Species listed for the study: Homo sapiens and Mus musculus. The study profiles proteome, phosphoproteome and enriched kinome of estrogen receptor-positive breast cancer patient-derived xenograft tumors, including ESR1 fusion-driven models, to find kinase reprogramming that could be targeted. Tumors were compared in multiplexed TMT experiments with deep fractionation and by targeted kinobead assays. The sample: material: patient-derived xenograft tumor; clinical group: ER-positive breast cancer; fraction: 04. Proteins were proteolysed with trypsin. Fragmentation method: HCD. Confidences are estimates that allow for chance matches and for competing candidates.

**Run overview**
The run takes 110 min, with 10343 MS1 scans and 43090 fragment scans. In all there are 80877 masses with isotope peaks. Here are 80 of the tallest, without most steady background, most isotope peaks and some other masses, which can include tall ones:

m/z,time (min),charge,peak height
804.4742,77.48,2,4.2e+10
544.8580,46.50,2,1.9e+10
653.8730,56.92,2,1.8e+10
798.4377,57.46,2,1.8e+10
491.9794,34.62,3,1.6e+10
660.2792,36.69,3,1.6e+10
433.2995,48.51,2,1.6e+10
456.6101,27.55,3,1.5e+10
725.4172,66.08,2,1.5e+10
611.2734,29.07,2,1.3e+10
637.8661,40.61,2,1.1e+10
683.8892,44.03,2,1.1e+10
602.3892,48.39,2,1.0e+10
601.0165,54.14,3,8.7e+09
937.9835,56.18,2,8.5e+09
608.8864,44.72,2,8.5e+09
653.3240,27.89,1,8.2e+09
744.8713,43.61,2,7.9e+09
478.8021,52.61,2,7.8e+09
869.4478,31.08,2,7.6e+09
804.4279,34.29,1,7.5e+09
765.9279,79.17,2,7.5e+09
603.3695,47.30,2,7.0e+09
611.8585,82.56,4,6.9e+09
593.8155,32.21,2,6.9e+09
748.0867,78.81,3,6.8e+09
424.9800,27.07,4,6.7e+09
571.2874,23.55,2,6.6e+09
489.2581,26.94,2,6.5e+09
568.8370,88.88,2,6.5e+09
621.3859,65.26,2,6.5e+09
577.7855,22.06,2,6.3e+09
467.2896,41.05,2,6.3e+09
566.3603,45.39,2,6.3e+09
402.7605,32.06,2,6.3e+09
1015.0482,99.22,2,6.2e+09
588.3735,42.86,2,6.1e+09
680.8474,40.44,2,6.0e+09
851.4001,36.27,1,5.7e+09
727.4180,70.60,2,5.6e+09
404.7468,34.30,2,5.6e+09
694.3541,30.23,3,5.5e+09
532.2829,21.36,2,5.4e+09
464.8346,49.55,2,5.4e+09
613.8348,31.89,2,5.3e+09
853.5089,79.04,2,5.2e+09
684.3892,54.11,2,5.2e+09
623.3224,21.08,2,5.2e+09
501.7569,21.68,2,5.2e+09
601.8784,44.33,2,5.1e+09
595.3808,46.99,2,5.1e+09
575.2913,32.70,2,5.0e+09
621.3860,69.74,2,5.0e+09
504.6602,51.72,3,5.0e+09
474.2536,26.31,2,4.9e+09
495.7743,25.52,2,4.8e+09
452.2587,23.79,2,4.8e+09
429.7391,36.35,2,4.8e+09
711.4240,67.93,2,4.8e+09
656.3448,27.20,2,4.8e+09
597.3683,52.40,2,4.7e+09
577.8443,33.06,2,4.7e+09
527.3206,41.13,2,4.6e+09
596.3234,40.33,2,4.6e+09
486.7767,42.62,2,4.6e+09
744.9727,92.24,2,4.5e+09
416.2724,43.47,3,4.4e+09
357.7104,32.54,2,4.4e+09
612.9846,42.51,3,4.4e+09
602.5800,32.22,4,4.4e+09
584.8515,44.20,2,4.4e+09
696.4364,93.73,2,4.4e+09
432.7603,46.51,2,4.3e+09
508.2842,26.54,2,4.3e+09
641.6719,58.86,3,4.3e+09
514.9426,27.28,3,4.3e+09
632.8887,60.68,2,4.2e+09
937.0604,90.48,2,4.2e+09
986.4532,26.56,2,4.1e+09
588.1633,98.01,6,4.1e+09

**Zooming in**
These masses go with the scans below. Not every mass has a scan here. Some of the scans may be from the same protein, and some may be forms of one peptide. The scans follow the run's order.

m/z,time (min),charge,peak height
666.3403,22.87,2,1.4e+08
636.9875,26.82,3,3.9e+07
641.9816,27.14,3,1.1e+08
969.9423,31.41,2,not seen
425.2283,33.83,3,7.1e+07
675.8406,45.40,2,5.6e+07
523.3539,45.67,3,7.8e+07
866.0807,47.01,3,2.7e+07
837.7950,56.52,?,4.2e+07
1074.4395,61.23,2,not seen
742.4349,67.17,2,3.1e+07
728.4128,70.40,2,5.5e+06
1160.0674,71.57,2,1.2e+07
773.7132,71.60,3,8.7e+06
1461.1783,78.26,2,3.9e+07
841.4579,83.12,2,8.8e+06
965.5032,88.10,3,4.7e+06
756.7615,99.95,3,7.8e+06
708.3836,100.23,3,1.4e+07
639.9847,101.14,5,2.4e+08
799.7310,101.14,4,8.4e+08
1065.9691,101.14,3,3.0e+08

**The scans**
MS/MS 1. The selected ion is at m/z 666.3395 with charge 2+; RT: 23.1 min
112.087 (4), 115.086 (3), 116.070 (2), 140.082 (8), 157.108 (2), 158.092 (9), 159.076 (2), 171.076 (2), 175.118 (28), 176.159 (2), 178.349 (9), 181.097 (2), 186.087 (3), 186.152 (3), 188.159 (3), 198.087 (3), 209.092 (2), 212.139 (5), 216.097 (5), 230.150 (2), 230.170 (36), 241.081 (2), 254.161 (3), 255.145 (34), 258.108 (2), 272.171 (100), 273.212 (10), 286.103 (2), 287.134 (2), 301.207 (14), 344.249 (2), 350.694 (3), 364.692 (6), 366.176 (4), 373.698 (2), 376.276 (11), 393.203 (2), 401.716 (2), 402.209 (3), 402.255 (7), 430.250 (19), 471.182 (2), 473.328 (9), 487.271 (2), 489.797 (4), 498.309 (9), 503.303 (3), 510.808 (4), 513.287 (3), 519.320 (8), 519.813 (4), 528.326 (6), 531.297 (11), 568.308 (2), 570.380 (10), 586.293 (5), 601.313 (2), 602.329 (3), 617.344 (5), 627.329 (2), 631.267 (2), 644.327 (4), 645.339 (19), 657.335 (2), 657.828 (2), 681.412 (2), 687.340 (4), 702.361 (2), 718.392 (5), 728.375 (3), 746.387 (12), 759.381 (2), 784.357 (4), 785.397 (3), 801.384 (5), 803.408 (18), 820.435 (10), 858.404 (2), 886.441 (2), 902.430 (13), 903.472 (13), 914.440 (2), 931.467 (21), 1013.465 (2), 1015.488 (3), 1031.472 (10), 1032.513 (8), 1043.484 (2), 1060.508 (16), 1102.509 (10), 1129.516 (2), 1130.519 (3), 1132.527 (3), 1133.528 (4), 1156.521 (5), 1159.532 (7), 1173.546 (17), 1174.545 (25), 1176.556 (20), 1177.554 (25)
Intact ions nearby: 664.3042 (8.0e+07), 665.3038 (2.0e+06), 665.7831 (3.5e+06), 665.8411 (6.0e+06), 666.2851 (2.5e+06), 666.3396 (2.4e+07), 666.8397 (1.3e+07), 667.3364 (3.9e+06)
Interpretation: (+229.16)-AETNTGQEPR
ID confidence: very high
Marked peaks: 272.171: y2; 230.170: tag ion; 255.145: y2-NH3; 175.118: y1; 931.467: b7; 430.250: b2; 645.339: b4; 803.408: b6; 1060.508: b8; 301.207: b1; 903.472: a7; 902.430: y8; 746.387: b5; 531.297: b3; 1031.472: y9; 273.212: a1; 158.092: y1-NH3; 1032.513: a8; 402.255: a2; 718.392: a5; 586.293: y5; 216.097: internal TN; 617.344: a4; 801.384: y7; 687.340: y6; 784.357: y7-NH3; 112.087: immonium R-NH3; 186.087: internal GQ; 254.161: y2-H2O; 198.087: internal TN-H2O; 785.397: b6-H2O; 503.303: a3; 513.287: b3-H2O; 728.375: b5-H2O; 159.076: internal TG; 1043.484: b8-NH3; 914.440: b7-NH3; 657.335: p-H2O++; 657.828: p-NH3++; 627.329: b4-H2O; 258.108: internal QE; 287.134: internal TGQ; 157.108: y1-H2O; 1013.465: y9-H2O

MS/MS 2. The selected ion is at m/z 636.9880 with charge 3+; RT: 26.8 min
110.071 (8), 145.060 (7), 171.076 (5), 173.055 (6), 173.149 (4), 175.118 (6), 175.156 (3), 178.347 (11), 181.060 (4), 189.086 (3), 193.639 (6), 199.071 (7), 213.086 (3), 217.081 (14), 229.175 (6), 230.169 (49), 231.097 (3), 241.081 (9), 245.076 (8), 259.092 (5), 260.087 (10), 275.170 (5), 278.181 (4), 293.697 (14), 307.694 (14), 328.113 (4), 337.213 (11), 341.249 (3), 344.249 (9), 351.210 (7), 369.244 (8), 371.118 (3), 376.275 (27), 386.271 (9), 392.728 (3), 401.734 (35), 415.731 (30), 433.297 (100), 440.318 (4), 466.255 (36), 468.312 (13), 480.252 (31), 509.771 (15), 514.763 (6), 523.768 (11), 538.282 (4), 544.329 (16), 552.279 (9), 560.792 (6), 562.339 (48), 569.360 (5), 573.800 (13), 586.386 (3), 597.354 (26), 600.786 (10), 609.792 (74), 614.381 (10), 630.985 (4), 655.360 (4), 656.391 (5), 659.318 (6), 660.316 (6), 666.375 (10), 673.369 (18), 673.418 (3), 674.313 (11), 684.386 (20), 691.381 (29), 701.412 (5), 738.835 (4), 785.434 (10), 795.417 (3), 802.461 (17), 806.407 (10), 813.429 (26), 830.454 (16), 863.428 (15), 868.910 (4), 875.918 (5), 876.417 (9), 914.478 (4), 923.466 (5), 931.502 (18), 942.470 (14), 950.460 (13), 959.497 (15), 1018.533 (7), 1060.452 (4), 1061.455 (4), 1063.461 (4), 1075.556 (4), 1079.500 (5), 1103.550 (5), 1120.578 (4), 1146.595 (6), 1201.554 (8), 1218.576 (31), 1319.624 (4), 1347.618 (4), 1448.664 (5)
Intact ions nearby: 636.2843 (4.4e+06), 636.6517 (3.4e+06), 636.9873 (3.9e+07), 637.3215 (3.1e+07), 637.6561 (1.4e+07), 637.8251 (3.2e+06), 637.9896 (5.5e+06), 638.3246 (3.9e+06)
Interpretation: (+229.16)-RVESEESGDEEGK(+229.16)
ID confidence: very high
Marked peaks: 433.297: y2; 609.792: b9++; 230.169: tag ion; 562.339: y3; 1218.576: b9; 480.252: b6++; 415.731: b5++; 691.381: y4; 376.275: y1; 597.354: b3-NH3; 813.429: b5-NH3; 684.386: b4-NH3; 931.502: a6; 673.369: y4-H2O; 802.461: a5; 544.329: y3-H2O; 830.454: b5; 959.497: b6; 863.428: y6; 942.470: b6-NH3; 307.694: b3++; 217.081: internal ES; 468.312: b2-NH3; 950.460: y7; 523.768: b7++; 674.313: b10++; 600.786: b9-H2O++; 614.381: b3; 806.407: y5; 260.087: internal SGD; 386.271: b1; 241.081: internal EE-H2O; 552.279: b8++; 1201.554: b9-NH3; 245.076: internal DE; 145.060: internal SG; 199.071: internal ES-H2O; 351.210: b4++; 514.763: b7-H2O++; 193.639: b1++; 173.055: internal GD; 1103.550: b8; 259.092: internal EE; 701.412: b4; 1079.500: y8; 1347.618: b10; 1075.556: a8; 738.835: b11++; 630.985: p-H2O+++; 1319.624: a10; 231.097: internal EE-CO; 189.086: internal ES-CO; 673.418: a4; 586.386: a3

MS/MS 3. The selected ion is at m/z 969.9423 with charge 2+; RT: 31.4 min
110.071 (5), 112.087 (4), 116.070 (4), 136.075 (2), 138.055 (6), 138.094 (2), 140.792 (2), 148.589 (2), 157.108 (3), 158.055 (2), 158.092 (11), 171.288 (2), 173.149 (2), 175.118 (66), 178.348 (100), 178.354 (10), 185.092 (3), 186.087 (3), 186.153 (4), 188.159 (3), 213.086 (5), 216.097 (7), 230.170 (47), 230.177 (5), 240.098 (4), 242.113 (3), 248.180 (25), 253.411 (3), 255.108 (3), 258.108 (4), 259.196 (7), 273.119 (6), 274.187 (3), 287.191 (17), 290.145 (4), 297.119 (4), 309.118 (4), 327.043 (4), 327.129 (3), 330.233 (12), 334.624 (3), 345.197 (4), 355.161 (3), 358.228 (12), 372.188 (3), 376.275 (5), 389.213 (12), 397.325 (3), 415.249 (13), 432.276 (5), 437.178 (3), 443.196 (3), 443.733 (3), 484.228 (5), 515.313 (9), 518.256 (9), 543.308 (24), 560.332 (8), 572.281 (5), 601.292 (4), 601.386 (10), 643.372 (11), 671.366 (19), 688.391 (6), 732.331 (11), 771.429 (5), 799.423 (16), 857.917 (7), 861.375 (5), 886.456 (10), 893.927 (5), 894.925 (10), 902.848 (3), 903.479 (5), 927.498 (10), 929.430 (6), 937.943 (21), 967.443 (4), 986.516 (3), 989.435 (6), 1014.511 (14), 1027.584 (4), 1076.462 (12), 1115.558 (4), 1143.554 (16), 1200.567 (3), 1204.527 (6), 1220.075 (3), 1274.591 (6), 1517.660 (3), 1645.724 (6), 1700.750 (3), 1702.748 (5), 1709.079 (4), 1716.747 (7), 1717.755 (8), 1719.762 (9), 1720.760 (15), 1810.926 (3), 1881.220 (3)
Interpretation: (+229.16)-GAGQQQSQEMM(+15.99)EVDR
ID confidence: high
Alternatives: (+229.16)-GAGQQQSQEM(+15.99)MEVDR - very low
Marked peaks (best match): 175.118: y1; 230.170: tag ion; 543.308: b4; 937.943: p-CH4SO++; 671.366: b5; 287.191: b1; 1143.554: b9; 799.423: b6; 1014.511: b8; 415.249: b3; 358.228: b2; 1076.462: y9-CH4SO; 330.233: a2; 389.213: y3; 643.372: a5; 732.331: y6-CH4SO; 158.092: y1-NH3; 886.456: b7; 518.256: y4; 515.313: a4; 259.196: a1; 1204.527: y10-CH4SO; 989.435: y8-CH4SO; 273.119: y2-NH3; 1274.591: b10; 861.375: y7-CH4SO; 771.429: a6; 290.145: y2; 1115.558: a9; 601.292: y5-CH4SO; 112.087: immonium R-NH3; 986.516: a8; 1517.660: y13-CH4SO; 372.188: y3-NH3; 157.108: y1-H2O

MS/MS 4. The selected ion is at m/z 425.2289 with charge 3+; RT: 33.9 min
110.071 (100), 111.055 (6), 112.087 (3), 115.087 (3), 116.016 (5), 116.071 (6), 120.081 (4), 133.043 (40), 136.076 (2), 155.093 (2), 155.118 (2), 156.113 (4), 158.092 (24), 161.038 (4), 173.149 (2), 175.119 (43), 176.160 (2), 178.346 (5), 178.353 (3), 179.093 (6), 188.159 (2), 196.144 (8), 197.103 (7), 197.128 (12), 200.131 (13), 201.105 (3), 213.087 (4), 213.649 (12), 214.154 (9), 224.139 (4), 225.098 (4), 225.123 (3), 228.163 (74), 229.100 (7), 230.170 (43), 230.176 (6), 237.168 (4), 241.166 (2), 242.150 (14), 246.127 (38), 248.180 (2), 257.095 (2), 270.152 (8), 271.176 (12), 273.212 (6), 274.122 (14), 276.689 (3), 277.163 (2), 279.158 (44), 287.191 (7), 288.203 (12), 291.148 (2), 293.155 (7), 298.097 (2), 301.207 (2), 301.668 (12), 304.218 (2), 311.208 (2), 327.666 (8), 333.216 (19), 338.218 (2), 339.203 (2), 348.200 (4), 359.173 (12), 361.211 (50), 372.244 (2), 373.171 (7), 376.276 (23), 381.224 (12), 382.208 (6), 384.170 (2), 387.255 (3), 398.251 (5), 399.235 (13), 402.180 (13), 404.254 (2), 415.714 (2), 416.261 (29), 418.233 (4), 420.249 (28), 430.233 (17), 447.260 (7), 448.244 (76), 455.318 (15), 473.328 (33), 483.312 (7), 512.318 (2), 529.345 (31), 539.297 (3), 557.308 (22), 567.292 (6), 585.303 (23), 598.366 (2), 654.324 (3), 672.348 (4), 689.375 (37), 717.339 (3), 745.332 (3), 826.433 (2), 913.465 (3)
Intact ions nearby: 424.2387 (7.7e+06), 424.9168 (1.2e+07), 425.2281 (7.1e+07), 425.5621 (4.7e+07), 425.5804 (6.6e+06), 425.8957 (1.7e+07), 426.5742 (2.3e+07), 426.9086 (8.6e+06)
Interpretation: (+229.16)-MSHC(+57.02)IQIR
ID confidence: very high
Marked peaks: 110.071: immonium H; 448.244: b2; 361.211: b1; 230.170: tag ion; 175.119: y1; 133.043: immonium C(cam); 246.127: internal C(+57.02)I-CO; 689.375: y5; 529.345: y4; 416.261: y3; 420.249: a2; 158.092: y1-NH3; 585.303: b3; 557.308: a3; 333.216: a1; 430.233: b2-H2O; 242.150: internal IQ; 274.122: internal C(+57.02)I; 402.180: internal C(+57.02)IQ; 399.235: y3-NH3; 288.203: y2; 271.176: y2-NH3; 214.154: internal IQ-CO; 293.155: b3++; 373.171: b4++; 197.103: internal SH-CO; 567.292: b3-H2O; 398.251: y3-H2O; 672.348: y5-NH3; 225.098: internal SH; 717.339: a4; 745.332: b4; 112.087: immonium R-NH3; 913.465: y7; 512.318: y4-NH3; 826.433: y6; 298.097: internal HC(+57.02)

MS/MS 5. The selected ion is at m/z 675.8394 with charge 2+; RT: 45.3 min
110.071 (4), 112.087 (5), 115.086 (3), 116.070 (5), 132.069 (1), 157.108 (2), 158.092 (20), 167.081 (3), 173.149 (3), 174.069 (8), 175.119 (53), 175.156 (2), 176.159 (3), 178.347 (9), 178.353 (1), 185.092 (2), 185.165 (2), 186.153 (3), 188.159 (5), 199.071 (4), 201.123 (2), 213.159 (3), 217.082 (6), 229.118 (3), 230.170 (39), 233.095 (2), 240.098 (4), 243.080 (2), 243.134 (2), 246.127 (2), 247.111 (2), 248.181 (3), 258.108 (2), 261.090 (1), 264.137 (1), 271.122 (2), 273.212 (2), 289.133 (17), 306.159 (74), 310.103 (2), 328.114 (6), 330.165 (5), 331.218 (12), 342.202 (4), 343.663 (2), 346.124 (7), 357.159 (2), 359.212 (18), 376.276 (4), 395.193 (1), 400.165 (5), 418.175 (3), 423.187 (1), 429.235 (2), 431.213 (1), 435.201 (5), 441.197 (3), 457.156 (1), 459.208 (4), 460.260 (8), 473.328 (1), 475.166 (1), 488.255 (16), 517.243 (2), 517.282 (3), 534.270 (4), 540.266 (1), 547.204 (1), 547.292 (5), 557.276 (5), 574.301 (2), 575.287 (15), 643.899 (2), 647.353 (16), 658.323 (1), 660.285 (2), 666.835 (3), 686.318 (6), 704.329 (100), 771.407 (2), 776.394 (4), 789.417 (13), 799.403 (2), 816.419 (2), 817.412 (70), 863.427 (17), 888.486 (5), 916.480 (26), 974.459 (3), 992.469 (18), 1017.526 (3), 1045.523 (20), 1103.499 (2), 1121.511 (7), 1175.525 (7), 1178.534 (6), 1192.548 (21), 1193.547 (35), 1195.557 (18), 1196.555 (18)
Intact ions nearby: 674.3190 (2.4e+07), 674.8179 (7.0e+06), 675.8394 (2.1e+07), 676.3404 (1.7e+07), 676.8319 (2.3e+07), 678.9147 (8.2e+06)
Interpretation: (+229.16)-EESELVEMR
ID confidence: very high
Marked peaks: 704.329: b4; 306.159: y2; 817.412: b5; 175.119: y1; 230.170: tag ion; 916.480: b6; 158.092: y1-NH3; 1045.523: b7; 992.469: y8; 359.212: b1; 863.427: y7; 289.133: y2-NH3; 488.255: b2; 647.353: y5; 575.287: b3; 789.417: a5; 331.218: a1; 460.260: a2; 346.124: internal ESE; 328.114: internal ESE-H2O; 217.082: internal ES; 686.318: b4-H2O; 557.276: b3-H2O; 112.087: immonium R-NH3; 435.201: y3; 888.486: a6; 330.165: internal SEL; 547.292: a3; 534.270: y4; 199.071: internal ES-H2O; 342.202: internal ELV; 776.394: y6; 459.208: internal ESEL; 418.175: y3-NH3; 229.118: internal VE; 213.159: internal LV; 1017.526: a7; 666.835: p-H2O++; 974.459: y8-H2O; 185.165: internal LV-CO; 243.134: internal EL; 799.403: b5-H2O; 233.095: internal EM-CO; 157.108: y1-H2O; 243.080: internal EM-H2O; 201.123: internal VE-CO; 517.243: y4-NH3; 429.235: internal SELV; 261.090: internal EM

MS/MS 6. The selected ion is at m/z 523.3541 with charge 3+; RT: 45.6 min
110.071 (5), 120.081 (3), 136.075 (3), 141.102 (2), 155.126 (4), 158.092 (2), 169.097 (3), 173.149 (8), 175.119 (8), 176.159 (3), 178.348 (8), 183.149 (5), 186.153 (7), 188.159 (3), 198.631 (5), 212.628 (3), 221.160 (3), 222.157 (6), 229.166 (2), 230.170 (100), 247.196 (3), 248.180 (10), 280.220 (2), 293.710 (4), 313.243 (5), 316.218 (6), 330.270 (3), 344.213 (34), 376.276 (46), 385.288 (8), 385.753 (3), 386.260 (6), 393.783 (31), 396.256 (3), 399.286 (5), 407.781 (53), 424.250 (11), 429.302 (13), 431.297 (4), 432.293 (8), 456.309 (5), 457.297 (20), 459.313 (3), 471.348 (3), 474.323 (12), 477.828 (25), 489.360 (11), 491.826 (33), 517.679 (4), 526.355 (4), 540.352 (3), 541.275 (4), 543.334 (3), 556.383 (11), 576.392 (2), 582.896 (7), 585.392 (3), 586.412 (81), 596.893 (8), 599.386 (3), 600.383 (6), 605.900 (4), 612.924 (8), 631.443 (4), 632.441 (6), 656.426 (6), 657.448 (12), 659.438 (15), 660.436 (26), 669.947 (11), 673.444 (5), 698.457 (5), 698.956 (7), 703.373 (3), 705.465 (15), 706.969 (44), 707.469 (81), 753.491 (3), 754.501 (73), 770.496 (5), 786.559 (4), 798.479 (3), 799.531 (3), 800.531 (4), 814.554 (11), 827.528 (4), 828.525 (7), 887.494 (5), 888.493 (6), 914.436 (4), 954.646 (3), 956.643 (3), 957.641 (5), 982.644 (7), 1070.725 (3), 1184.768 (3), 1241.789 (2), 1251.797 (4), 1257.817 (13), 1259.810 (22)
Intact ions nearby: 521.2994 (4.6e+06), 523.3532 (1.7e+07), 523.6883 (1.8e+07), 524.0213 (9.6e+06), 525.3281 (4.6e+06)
Interpretation: (+229.16)-NLK(+229.16)PAPIK(+229.16)
ID confidence: very high
Marked peaks: 230.170: tag ion; 586.412: y3; 754.501: y5; 407.781: b3++; 376.276: y1; 344.213: b1; 491.826: b5++; 457.297: b2; 429.302: a2; 657.448: y4; 814.554: b3; 556.383: y6++; 489.360: y2; 612.924: y7++; 596.893: b7++; 982.644: b5; 316.218: a1; 456.309: b4++; 293.710: y3++; 517.679: p-NH3+++; 526.355: internal K(+229.16)PA; 786.559: a3; 954.646: a5; 540.352: b6++; 471.348: y2-H2O

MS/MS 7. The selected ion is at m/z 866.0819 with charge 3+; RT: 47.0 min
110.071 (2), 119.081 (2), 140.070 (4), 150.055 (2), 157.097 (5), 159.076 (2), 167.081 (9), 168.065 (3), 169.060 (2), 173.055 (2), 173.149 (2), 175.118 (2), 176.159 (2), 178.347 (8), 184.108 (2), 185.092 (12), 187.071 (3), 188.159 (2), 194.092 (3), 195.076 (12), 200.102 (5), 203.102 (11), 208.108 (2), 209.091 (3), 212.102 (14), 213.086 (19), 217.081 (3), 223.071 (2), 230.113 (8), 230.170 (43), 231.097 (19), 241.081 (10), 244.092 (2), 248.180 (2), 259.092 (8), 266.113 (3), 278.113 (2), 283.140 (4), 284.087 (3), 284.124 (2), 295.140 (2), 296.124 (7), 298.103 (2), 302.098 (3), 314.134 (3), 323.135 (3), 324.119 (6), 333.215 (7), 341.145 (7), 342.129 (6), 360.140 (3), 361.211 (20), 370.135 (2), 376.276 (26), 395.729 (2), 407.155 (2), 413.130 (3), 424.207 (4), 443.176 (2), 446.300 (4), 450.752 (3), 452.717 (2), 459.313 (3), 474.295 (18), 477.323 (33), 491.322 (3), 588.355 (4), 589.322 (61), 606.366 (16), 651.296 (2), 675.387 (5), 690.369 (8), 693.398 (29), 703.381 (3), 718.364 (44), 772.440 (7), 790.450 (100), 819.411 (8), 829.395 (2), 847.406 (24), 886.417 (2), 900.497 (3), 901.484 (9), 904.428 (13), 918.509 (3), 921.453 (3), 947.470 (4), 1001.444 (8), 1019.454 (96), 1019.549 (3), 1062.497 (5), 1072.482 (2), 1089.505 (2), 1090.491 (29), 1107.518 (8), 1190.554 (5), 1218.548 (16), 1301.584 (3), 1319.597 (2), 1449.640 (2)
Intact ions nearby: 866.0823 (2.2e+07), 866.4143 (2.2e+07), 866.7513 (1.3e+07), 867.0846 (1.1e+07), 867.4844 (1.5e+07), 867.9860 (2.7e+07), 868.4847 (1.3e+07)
Interpretation: (+229.16)-MLDEEGDAQTEETQPSETK(+229.16)
ID confidence: very high
Marked peaks: 790.450: y5; 1019.454: b7; 589.322: b3; 718.364: b4; 230.170: tag ion; 477.323: y2; 1090.491: b8; 693.398: y4; 376.276: y1; 847.406: b5; 361.211: b1; 231.097: internal TE; 213.086: internal TE-H2O; 474.295: b2; 606.366: y3; 1218.548: b9; 212.102: internal QT-H2O; 904.428: b6; 185.092: internal PS; 203.102: internal TE-CO; 241.081: internal EE-H2O; 167.081: internal PS-H2O; 901.484: y6-NH3; 1001.444: b7-H2O; 819.411: a5; 230.113: internal QT; 690.369: a4; 259.092: internal EE; 333.215: a1; 296.124: internal PSE-H2O; 772.440: y5-H2O; 342.129: internal TEE-H2O; 200.102: internal AQ; 1190.554: a9; 157.097: internal PS-CO; 1062.497: a8; 675.387: y4-H2O; 588.355: y3-H2O; 446.300: a2; 360.140: internal TEE; 284.087: internal EGD-H2O; 314.134: internal PSE; 187.071: internal EG; 302.098: internal EGD; 1301.584: b10-H2O; 1019.549: y7; 900.497: y6-H2O; 450.752: y6-H2O++; 217.081: internal SE; 459.313: y2-H2O; 918.509: y6; 1072.482: b8-H2O; 829.395: b5-H2O; 159.076: internal EG-CO; 395.729: y5++; 169.060: internal EG-H2O; 173.055: internal GD; 1319.597: b10; 244.092: internal GDA; 886.417: b6-H2O

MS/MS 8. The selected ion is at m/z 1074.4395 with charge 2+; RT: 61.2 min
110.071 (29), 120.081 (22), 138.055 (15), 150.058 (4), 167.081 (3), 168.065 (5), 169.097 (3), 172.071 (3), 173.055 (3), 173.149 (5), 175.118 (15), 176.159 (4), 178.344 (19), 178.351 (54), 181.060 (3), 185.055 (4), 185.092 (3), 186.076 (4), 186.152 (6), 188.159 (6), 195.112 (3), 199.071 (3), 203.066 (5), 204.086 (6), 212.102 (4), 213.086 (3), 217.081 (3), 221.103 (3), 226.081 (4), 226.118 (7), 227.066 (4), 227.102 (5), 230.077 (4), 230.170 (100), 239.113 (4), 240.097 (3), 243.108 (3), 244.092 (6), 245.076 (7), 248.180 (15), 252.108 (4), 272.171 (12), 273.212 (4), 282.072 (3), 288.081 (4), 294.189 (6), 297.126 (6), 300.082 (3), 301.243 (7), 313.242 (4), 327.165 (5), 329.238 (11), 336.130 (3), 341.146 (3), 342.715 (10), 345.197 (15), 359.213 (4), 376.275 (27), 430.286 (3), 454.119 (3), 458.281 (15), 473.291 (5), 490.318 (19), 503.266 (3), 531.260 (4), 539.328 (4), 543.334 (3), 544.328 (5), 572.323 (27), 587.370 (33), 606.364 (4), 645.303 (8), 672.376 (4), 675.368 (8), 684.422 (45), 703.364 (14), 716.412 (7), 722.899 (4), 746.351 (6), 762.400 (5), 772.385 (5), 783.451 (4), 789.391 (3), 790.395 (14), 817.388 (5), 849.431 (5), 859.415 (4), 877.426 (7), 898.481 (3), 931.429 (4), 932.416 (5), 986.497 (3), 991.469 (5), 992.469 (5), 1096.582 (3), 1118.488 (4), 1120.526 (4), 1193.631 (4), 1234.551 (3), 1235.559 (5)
Interpretation: (+229.16)-VENMSSNQDGNDSDEFM
ID confidence: very high
Marked peaks: 230.170: tag ion; 572.323: b3; 120.081: immonium F; 458.281: b2; 703.364: b4; 790.395: b5; 329.238: b1; 675.368: a4; 301.243: a1; 877.426: b6; 297.126: y2; 544.328: a3; 992.469: b7 isotope; 991.469: b7; 849.431: a6; 772.385: b5-H2O; 1235.559: b9 isotope; 762.400: a5; 150.058: y1; 859.415: b6-H2O; 1234.551: b9; 430.286: a2

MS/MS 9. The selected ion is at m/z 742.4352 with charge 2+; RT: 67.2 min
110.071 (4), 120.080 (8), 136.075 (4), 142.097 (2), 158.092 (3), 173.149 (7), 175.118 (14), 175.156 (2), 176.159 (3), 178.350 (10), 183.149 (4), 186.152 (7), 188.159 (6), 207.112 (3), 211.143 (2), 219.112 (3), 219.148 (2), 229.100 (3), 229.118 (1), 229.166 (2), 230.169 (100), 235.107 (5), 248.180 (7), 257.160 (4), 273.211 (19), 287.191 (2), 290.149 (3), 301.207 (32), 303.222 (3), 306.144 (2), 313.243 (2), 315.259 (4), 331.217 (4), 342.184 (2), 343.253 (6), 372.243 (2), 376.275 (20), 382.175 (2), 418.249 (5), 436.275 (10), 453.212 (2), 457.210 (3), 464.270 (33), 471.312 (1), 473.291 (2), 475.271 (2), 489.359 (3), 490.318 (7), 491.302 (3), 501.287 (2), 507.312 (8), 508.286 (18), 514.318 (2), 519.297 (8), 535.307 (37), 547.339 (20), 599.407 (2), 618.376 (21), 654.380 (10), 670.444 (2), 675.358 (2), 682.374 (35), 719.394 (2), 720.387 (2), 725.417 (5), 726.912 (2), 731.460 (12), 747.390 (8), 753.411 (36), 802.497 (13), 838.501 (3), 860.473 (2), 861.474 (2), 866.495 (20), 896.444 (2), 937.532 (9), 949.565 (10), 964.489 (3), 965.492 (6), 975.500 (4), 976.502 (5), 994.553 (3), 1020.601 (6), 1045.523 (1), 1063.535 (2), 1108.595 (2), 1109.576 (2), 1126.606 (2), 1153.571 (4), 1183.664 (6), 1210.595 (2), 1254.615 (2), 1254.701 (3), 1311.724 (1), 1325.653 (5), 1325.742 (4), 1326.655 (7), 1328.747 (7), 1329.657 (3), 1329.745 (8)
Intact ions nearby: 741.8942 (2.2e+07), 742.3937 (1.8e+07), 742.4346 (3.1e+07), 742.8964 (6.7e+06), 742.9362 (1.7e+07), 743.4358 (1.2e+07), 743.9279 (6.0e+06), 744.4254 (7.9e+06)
Interpretation: (+229.16)-AYAFALAGNK(+229.16)
ID confidence: very high
Marked peaks: 230.169: tag ion; 535.307: b3; 753.411: b5; 682.374: b4; 464.270: b2; 301.207: b1; 618.376: y4; 547.339: y3; 866.495: b6; 376.275: y1; 273.211: a1; 802.497: y6; 731.460: y5; 436.275: a2; 654.380: a4; 949.565: y7; 937.532: b7; 507.312: a3; 120.080: immonium F; 490.318: y2; 1020.601: y8; 1183.664: y9; 235.107: internal YA; 725.417: a5; 136.075: immonium Y; 290.149: internal AFA; 838.501: a6; 994.553: b8; 207.112: internal YA-CO; 219.112: internal AF; 382.175: internal YAF; 473.291: y2-NH3; 1108.595: b9; 453.212: internal YAFA

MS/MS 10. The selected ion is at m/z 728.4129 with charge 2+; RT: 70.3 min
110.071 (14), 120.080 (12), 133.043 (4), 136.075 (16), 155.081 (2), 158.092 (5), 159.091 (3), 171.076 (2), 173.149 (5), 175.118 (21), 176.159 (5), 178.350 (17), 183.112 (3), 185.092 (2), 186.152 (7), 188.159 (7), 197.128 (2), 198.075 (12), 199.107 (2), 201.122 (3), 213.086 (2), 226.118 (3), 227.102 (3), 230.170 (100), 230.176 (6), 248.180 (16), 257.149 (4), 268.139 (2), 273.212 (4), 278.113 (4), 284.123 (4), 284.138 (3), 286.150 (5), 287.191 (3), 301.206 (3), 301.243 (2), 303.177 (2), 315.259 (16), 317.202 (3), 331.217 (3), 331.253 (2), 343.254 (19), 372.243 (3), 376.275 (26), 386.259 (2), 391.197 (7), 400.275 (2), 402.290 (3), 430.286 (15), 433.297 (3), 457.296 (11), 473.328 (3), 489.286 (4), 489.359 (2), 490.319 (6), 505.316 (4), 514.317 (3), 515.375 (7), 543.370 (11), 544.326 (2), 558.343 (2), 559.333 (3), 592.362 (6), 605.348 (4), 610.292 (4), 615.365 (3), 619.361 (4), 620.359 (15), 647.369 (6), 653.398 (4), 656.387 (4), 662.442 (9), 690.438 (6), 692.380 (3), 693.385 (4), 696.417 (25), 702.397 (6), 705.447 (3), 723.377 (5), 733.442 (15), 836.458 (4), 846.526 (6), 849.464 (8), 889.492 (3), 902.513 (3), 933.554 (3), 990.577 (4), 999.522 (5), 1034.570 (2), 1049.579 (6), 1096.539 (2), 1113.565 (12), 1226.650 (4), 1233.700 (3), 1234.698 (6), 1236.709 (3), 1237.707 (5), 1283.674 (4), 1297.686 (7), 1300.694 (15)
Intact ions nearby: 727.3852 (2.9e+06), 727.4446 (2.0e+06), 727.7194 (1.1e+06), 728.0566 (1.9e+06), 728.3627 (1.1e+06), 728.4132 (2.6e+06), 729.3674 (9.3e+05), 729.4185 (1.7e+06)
Interpretation: (+229.16)-INYLISGYQR
ID confidence: very high
Marked peaks: 230.170: tag ion; 175.118: y1; 343.254: b1; 136.075: immonium Y; 315.259: a1; 620.359: b3; 733.442: b4; 1113.565: y9; 457.296: b2; 391.197: internal NYL; 846.526: b5; 592.362: a3; 723.377: y6; 286.150: y2-NH3; 158.092: y1-NH3; 999.522: y8; 990.577: b7; 610.292: y5; 836.458: y7; 933.554: b6; 705.447: a4; 1096.539: y9-NH3; 303.177: y2

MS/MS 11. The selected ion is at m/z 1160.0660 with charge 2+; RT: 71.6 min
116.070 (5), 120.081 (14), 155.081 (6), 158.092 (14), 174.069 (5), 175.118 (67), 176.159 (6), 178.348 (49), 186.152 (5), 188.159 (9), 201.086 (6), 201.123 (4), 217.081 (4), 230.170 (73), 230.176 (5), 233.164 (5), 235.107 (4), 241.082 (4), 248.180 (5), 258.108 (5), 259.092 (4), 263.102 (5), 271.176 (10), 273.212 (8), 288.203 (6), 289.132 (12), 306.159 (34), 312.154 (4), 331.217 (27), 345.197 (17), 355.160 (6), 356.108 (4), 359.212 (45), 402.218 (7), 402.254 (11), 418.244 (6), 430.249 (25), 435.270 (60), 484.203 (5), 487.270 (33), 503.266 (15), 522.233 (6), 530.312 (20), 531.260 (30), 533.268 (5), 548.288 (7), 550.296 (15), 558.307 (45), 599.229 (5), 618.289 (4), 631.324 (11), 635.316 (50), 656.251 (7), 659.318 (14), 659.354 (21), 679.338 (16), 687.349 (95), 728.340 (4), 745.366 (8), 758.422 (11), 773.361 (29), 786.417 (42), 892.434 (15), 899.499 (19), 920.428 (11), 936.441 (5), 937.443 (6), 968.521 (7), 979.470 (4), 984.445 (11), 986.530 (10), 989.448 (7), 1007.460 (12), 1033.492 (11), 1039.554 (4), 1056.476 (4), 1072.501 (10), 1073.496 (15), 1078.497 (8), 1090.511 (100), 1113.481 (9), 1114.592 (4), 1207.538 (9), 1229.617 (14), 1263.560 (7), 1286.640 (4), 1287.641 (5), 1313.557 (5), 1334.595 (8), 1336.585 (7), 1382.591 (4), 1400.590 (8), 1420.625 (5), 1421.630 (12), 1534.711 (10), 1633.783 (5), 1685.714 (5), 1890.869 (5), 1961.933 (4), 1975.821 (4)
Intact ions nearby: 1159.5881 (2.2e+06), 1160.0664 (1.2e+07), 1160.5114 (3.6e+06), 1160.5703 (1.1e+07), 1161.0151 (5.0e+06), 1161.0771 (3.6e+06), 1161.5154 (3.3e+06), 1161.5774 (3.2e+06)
Interpretation: (+229.16)-EAGAEVLSAGDGPGAEEDFLR
ID confidence: very high
Marked peaks: 1090.511: y10; 687.349: b5; 230.170: tag ion; 175.118: y1; 435.270: y3; 359.212: b1; 558.307: b4; 786.417: b6; 487.270: b3; 331.217: a1; 430.249: b2; 659.354: a5; 530.312: a4; 899.499: b7; 679.338: y5; 550.296: y4; 1073.496: y10-NH3; 158.092: y1-NH3; 1229.617: b11; 120.081: immonium F; 1033.492: y9; 402.254: a2; 758.422: a6; 271.176: y2-NH3; 986.530: b8; 1072.501: y10-H2O; 968.521: b8-H2O; 201.086: internal AE; 155.081: internal GP; 418.244: y3-NH3; 355.160: internal PGAE; 288.203: y2; 599.229: internal PGAEED; 936.441: y8; 258.108: internal GAE; 484.203: internal PGAEE; 533.268: y4-NH3; 1420.625: y14; 263.102: internal DF; 1287.641: b12 isotope; 1114.592: b10; 241.082: internal EE-H2O; 201.123: internal LS; 235.107: internal DF-CO; 259.092: internal EE; 1039.554: b9-H2O; 1286.640: b12

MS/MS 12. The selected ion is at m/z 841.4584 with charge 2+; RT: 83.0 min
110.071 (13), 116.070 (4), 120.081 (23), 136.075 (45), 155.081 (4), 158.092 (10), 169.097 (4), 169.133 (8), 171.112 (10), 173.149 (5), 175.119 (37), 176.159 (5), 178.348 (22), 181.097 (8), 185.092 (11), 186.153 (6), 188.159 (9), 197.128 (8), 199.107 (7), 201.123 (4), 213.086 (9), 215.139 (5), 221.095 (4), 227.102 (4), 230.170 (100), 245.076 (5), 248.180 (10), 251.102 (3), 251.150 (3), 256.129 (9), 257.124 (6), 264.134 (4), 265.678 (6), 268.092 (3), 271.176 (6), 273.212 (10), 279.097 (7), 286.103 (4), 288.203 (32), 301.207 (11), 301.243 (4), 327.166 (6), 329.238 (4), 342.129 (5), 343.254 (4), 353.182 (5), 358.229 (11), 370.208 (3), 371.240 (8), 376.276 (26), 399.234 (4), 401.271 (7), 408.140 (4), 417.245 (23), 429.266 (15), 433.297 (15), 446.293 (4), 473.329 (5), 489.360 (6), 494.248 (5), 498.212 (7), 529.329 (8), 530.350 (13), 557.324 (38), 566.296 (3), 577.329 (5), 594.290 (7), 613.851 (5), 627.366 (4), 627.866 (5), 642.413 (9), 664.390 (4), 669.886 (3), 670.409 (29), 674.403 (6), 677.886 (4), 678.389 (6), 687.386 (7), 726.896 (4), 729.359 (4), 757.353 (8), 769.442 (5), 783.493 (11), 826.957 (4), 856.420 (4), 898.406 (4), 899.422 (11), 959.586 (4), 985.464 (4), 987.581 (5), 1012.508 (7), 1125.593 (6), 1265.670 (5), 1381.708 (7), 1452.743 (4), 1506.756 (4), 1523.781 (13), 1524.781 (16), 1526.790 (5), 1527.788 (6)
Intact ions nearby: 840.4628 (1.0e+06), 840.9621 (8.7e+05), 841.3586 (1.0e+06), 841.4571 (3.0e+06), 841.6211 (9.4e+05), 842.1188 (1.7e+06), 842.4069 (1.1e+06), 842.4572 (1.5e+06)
Interpretation: (+229.16)-AGAQLIGFYDEIR
ID confidence: very high
Marked peaks: 230.170: tag ion; 136.075: immonium Y; 557.324: b4; 175.119: y1; 288.203: y2; 670.409: b5; 120.081: immonium F; 417.245: y3; 429.266: b3; 301.207: b1; 358.229: b2; 899.422: y7; 783.493: b6; 273.212: a1; 158.092: y1-NH3; 642.413: a5; 529.329: a4; 401.271: a3; 1012.508: y8; 1381.708: y12; 271.176: y2-NH3; 1125.593: y9; 257.124: internal GAQ; 1265.670: b10; 987.581: b8; 408.140: internal YDE; 959.586: a8; 399.234: y3-H2O; 370.208: internal GAQL

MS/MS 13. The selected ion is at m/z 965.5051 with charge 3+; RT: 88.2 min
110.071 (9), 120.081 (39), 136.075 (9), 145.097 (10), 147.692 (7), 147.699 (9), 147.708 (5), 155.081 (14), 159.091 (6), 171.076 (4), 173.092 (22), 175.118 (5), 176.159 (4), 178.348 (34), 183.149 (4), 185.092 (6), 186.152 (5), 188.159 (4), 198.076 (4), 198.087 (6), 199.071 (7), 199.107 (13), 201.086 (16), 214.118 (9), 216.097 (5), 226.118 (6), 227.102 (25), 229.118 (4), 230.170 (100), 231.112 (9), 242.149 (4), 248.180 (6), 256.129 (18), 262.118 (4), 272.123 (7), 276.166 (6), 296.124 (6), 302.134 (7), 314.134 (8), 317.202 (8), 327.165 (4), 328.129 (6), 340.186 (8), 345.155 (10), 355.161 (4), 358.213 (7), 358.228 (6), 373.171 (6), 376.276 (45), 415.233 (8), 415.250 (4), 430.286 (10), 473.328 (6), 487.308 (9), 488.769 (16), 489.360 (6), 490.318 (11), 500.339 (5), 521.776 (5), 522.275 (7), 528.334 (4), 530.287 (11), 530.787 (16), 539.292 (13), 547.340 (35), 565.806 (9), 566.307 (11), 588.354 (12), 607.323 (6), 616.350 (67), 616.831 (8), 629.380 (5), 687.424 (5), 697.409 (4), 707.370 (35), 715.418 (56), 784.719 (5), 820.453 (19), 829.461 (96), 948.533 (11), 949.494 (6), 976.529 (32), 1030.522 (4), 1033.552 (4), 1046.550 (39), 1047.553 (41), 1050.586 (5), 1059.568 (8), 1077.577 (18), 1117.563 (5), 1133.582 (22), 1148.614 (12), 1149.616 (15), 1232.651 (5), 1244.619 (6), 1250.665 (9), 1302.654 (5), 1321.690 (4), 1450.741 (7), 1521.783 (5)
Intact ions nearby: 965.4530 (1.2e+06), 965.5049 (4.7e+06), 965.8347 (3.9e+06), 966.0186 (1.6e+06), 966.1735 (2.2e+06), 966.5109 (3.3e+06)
Interpretation: (+229.16)-SLGEVNFTATAEALQSPELC(+57.02)GNK(+229.16)
ID confidence: very high
Marked peaks: 230.170: tag ion; 829.461: b6; 616.350: b4; 715.418: b5; 376.276: y1; 1047.553: y7 isotope; 1046.550: y7; 120.081: immonium F; 547.340: y3; 707.370: y4; 976.529: b7; 227.102: internal PE; 173.092: internal TA; 1133.582: y8; 820.453: y5; 1077.577: b8; 201.086: internal AE; 1149.616: b9 isotope; 155.081: internal TA-H2O; 199.107: internal PE-CO; 588.354: a4; 1148.614: b9; 490.318: y2; 948.533: a7; 145.097: internal TA-CO; 430.286: b2; 214.118: internal VN; 487.308: b3; 314.134: internal SPE; 1059.568: b8-H2O; 340.186: internal PEL; 317.202: b1; 302.134: internal TAE; 272.123: internal AEA; 198.087: internal QS-H2O; 373.171: internal ATAE; 1244.619: y9-NH3; 185.092: internal SP; 949.494: y6; 296.124: internal SPE-H2O; 216.097: internal QS; 687.424: a5; 229.118: internal EV; 262.118: internal NF; 697.409: b5-H2O; 242.149: internal LQ

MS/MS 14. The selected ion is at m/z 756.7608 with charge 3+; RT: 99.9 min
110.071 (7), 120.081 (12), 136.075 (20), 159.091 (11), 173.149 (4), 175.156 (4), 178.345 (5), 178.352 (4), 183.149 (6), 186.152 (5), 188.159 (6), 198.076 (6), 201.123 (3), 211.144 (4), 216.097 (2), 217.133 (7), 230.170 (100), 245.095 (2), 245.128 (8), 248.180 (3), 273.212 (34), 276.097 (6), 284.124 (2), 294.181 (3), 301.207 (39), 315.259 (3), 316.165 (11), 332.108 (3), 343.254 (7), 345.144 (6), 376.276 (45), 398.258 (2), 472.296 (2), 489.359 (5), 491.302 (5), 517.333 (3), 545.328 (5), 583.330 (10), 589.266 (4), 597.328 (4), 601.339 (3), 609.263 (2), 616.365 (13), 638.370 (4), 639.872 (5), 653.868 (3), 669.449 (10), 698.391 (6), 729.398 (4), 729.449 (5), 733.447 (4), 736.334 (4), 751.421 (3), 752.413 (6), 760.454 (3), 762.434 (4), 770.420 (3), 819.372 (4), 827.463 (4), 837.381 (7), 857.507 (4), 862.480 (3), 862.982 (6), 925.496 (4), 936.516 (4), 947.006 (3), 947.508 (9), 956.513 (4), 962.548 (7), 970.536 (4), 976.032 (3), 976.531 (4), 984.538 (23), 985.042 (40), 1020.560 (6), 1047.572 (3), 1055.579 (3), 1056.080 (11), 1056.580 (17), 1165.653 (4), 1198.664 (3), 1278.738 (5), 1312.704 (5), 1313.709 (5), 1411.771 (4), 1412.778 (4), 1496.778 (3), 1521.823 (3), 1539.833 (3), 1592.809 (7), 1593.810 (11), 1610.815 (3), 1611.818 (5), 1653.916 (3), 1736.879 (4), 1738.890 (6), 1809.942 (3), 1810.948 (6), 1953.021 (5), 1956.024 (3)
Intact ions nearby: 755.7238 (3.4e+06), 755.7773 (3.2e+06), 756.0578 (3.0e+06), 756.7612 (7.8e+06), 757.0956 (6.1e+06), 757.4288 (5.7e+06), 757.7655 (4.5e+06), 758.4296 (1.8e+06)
Interpretation: none found

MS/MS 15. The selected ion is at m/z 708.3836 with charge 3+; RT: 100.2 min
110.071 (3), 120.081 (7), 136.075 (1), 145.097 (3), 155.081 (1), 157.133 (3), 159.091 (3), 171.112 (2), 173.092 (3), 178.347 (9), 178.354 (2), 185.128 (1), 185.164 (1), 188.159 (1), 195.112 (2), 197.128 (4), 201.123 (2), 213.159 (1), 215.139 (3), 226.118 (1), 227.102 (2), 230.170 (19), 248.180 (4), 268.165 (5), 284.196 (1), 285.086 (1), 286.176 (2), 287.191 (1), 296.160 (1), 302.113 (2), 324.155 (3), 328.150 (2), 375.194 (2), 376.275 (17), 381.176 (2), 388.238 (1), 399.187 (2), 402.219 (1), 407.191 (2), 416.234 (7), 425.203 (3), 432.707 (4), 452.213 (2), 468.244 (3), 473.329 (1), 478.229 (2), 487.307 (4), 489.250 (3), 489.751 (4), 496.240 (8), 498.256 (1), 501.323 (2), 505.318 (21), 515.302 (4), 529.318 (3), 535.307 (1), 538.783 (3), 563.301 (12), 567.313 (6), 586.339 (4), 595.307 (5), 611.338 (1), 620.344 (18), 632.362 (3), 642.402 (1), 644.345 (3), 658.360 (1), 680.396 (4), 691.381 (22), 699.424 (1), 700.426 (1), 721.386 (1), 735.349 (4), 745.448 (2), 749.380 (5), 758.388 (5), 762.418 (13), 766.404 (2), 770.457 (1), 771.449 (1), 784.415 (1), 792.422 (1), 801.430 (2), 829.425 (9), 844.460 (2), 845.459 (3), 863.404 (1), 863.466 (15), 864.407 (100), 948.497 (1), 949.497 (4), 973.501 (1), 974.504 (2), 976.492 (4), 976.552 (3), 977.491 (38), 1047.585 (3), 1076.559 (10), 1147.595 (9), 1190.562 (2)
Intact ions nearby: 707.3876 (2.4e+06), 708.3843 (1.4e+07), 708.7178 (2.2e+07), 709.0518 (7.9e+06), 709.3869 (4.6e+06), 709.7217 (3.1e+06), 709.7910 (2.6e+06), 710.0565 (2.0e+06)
Interpretation: (+229.16)-GEFWDIVAITAADEK(+229.16)
ID confidence: very high
Marked peaks: 864.407: b5; 977.491: b6; 691.381: y4; 505.318: y2; 230.170: tag ion; 620.344: y3; 376.275: y1; 863.466: y6; 762.418: y5; 563.301: b3; 1076.559: b7; 1147.595: b8; 416.234: b2; 120.081: immonium F; 749.380: b4; 268.165: internal AIT-H2O; 197.128: internal IT-H2O; 487.307: y2-H2O; 949.497: a6; 157.133: internal AI-CO; 173.092: internal TA; 145.097: internal TA-CO; 1047.585: y8; 159.091: immonium W; 845.459: y6-H2O; 215.139: internal IT; 976.552: y7; 302.113: internal WD; 171.112: internal VA; 286.176: internal AIT; 721.386: a4; 535.307: a3; 155.081: internal TA-H2O; 287.191: b1; 213.159: internal IV; 388.238: a2; 284.196: internal IVA; 185.128: internal AI; 185.164: internal IV-CO

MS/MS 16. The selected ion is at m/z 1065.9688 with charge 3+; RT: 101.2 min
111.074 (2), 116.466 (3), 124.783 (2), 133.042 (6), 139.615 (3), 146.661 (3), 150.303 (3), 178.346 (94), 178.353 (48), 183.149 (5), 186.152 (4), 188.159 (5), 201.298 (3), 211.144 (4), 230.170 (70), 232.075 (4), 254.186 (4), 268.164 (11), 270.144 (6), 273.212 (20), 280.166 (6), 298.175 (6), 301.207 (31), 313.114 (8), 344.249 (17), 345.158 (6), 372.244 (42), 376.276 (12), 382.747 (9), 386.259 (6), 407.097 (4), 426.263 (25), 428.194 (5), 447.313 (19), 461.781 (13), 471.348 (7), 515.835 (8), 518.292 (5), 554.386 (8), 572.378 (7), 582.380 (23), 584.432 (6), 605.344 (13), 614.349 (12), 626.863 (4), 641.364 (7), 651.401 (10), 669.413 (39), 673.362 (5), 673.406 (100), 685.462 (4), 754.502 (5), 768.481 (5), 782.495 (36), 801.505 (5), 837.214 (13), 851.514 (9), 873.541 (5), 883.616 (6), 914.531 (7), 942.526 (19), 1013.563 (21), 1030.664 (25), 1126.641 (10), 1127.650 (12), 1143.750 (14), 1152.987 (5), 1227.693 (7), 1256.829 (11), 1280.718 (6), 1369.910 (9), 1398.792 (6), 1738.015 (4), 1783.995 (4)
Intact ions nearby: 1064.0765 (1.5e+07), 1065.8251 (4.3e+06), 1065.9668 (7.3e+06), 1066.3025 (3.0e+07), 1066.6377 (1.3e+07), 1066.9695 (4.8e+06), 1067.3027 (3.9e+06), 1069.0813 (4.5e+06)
Interpretation: (+229.16)-AAPLSLC(+57.02)ALTAVDQSVLLLK(+229.16)PEAK(+229.16)
ID confidence: very high
Marked peaks: 673.406: y4; 230.170: tag ion; 372.244: b2; 669.413: b5; 782.495: b6; 301.207: b1; 1030.664: y5; 582.380: b4; 1013.563: b8; 273.212: a1; 447.313: y2; 942.526: b7; 344.249: a2; 1143.750: y6; 376.276: y1; 1127.650: b9 isotope; 1256.829: y7; 1126.641: b9; 651.401: b5-H2O; 1369.910: y8; 515.835: y5++; 554.386: a4; 1227.693: b10; 572.378: y6++; 471.348: internal LK(+229.16); 914.531: a7; 133.042: immonium C(cam); 298.175: internal PLS; 345.158: internal LC(+57.02)A; 280.166: y3-NH3++; 1280.718: b11-H2O; 584.432: internal LLK(+229.16); 754.502: a6; 183.149: internal PL-CO; 685.462: y8++; 211.144: internal PL; 232.075: internal C(+57.02)A

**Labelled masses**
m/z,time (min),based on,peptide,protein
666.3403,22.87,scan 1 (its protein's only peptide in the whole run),(+229.16)-AETNTGQEPR,SARS2 (rests on one peptide)
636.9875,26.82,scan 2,(+229.16)-RVESEESGDEEGK(+229.16),PPP1R7
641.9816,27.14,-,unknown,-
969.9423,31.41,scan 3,(+229.16)-GAGQQQSQEMM(+15.99)EVDR (site uncertain),PPP1R7
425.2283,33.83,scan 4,(+229.16)-MSHC(+57.02)IQIR,Pzp
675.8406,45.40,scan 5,(+229.16)-EESELVEMR,FPGT
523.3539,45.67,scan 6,(+229.16)-NLK(+229.16)PAPIK(+229.16),Pzp
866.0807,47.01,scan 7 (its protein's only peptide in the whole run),(+229.16)-MLDEEGDAQTEETQPSETK(+229.16),Eif2s2 (rests on one peptide)
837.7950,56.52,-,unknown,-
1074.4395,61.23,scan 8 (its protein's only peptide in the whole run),(+229.16)-VENMSSNQDGNDSDEFM,CCDC25 (rests on one peptide)
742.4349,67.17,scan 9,(+229.16)-AYAFALAGNK(+229.16),Pzp
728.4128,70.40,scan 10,(+229.16)-INYLISGYQR,Pzp
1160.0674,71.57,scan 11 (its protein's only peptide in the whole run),(+229.16)-EAGAEVLSAGDGPGAEEDFLR,FAM98C (rests on one peptide)
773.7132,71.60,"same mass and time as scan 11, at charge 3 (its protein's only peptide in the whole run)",(+229.16)-EAGAEVLSAGDGPGAEEDFLR,FAM98C (rests on one peptide)
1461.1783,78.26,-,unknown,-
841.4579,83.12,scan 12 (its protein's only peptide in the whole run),(+229.16)-AGAQLIGFYDEIR,Itih5 (rests on one peptide)
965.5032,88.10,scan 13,(+229.16)-SLGEVNFTATAEALQSPELC(+57.02)GNK(+229.16),Pzp
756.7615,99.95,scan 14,unknown,-
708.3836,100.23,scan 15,(+229.16)-GEFWDIVAITAADEK(+229.16),FPGT (or a close relative)
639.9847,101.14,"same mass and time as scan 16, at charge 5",(+229.16)-AAPLSLC(+57.02)ALTAVDQSVLLLK(+229.16)PEAK(+229.16),Pzp
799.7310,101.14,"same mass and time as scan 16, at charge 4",(+229.16)-AAPLSLC(+57.02)ALTAVDQSVLLLK(+229.16)PEAK(+229.16),Pzp
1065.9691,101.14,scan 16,(+229.16)-AAPLSLC(+57.02)ALTAVDQSVLLLK(+229.16)PEAK(+229.16),Pzp

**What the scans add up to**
- Scans 2 and 3: 2 peptides of Protein phosphatase 1 regulatory subunit 7 (PPP1R7, Q15435, Homo sapiens). These scans cover residues 6-33 of its 360 residues.
- Scans 4, 6, 9, 10, 13 and 16: 6 peptides of Pregnancy zone protein (Pzp, Q61838, Mus musculus). These scans cover residues 588-611, 830-837, 876-898, 1017-1026, 1163-1172 and 1460-1467 of its 1495 residues.
- Scans 5 and 15: 2 peptides of Fucose-1-phosphate guanylyltransferase (FPGT, O14772, Homo sapiens). These scans cover residues 47-61 and 339-347 of its 607 residues. 1 of the peptides could also come from a close relative.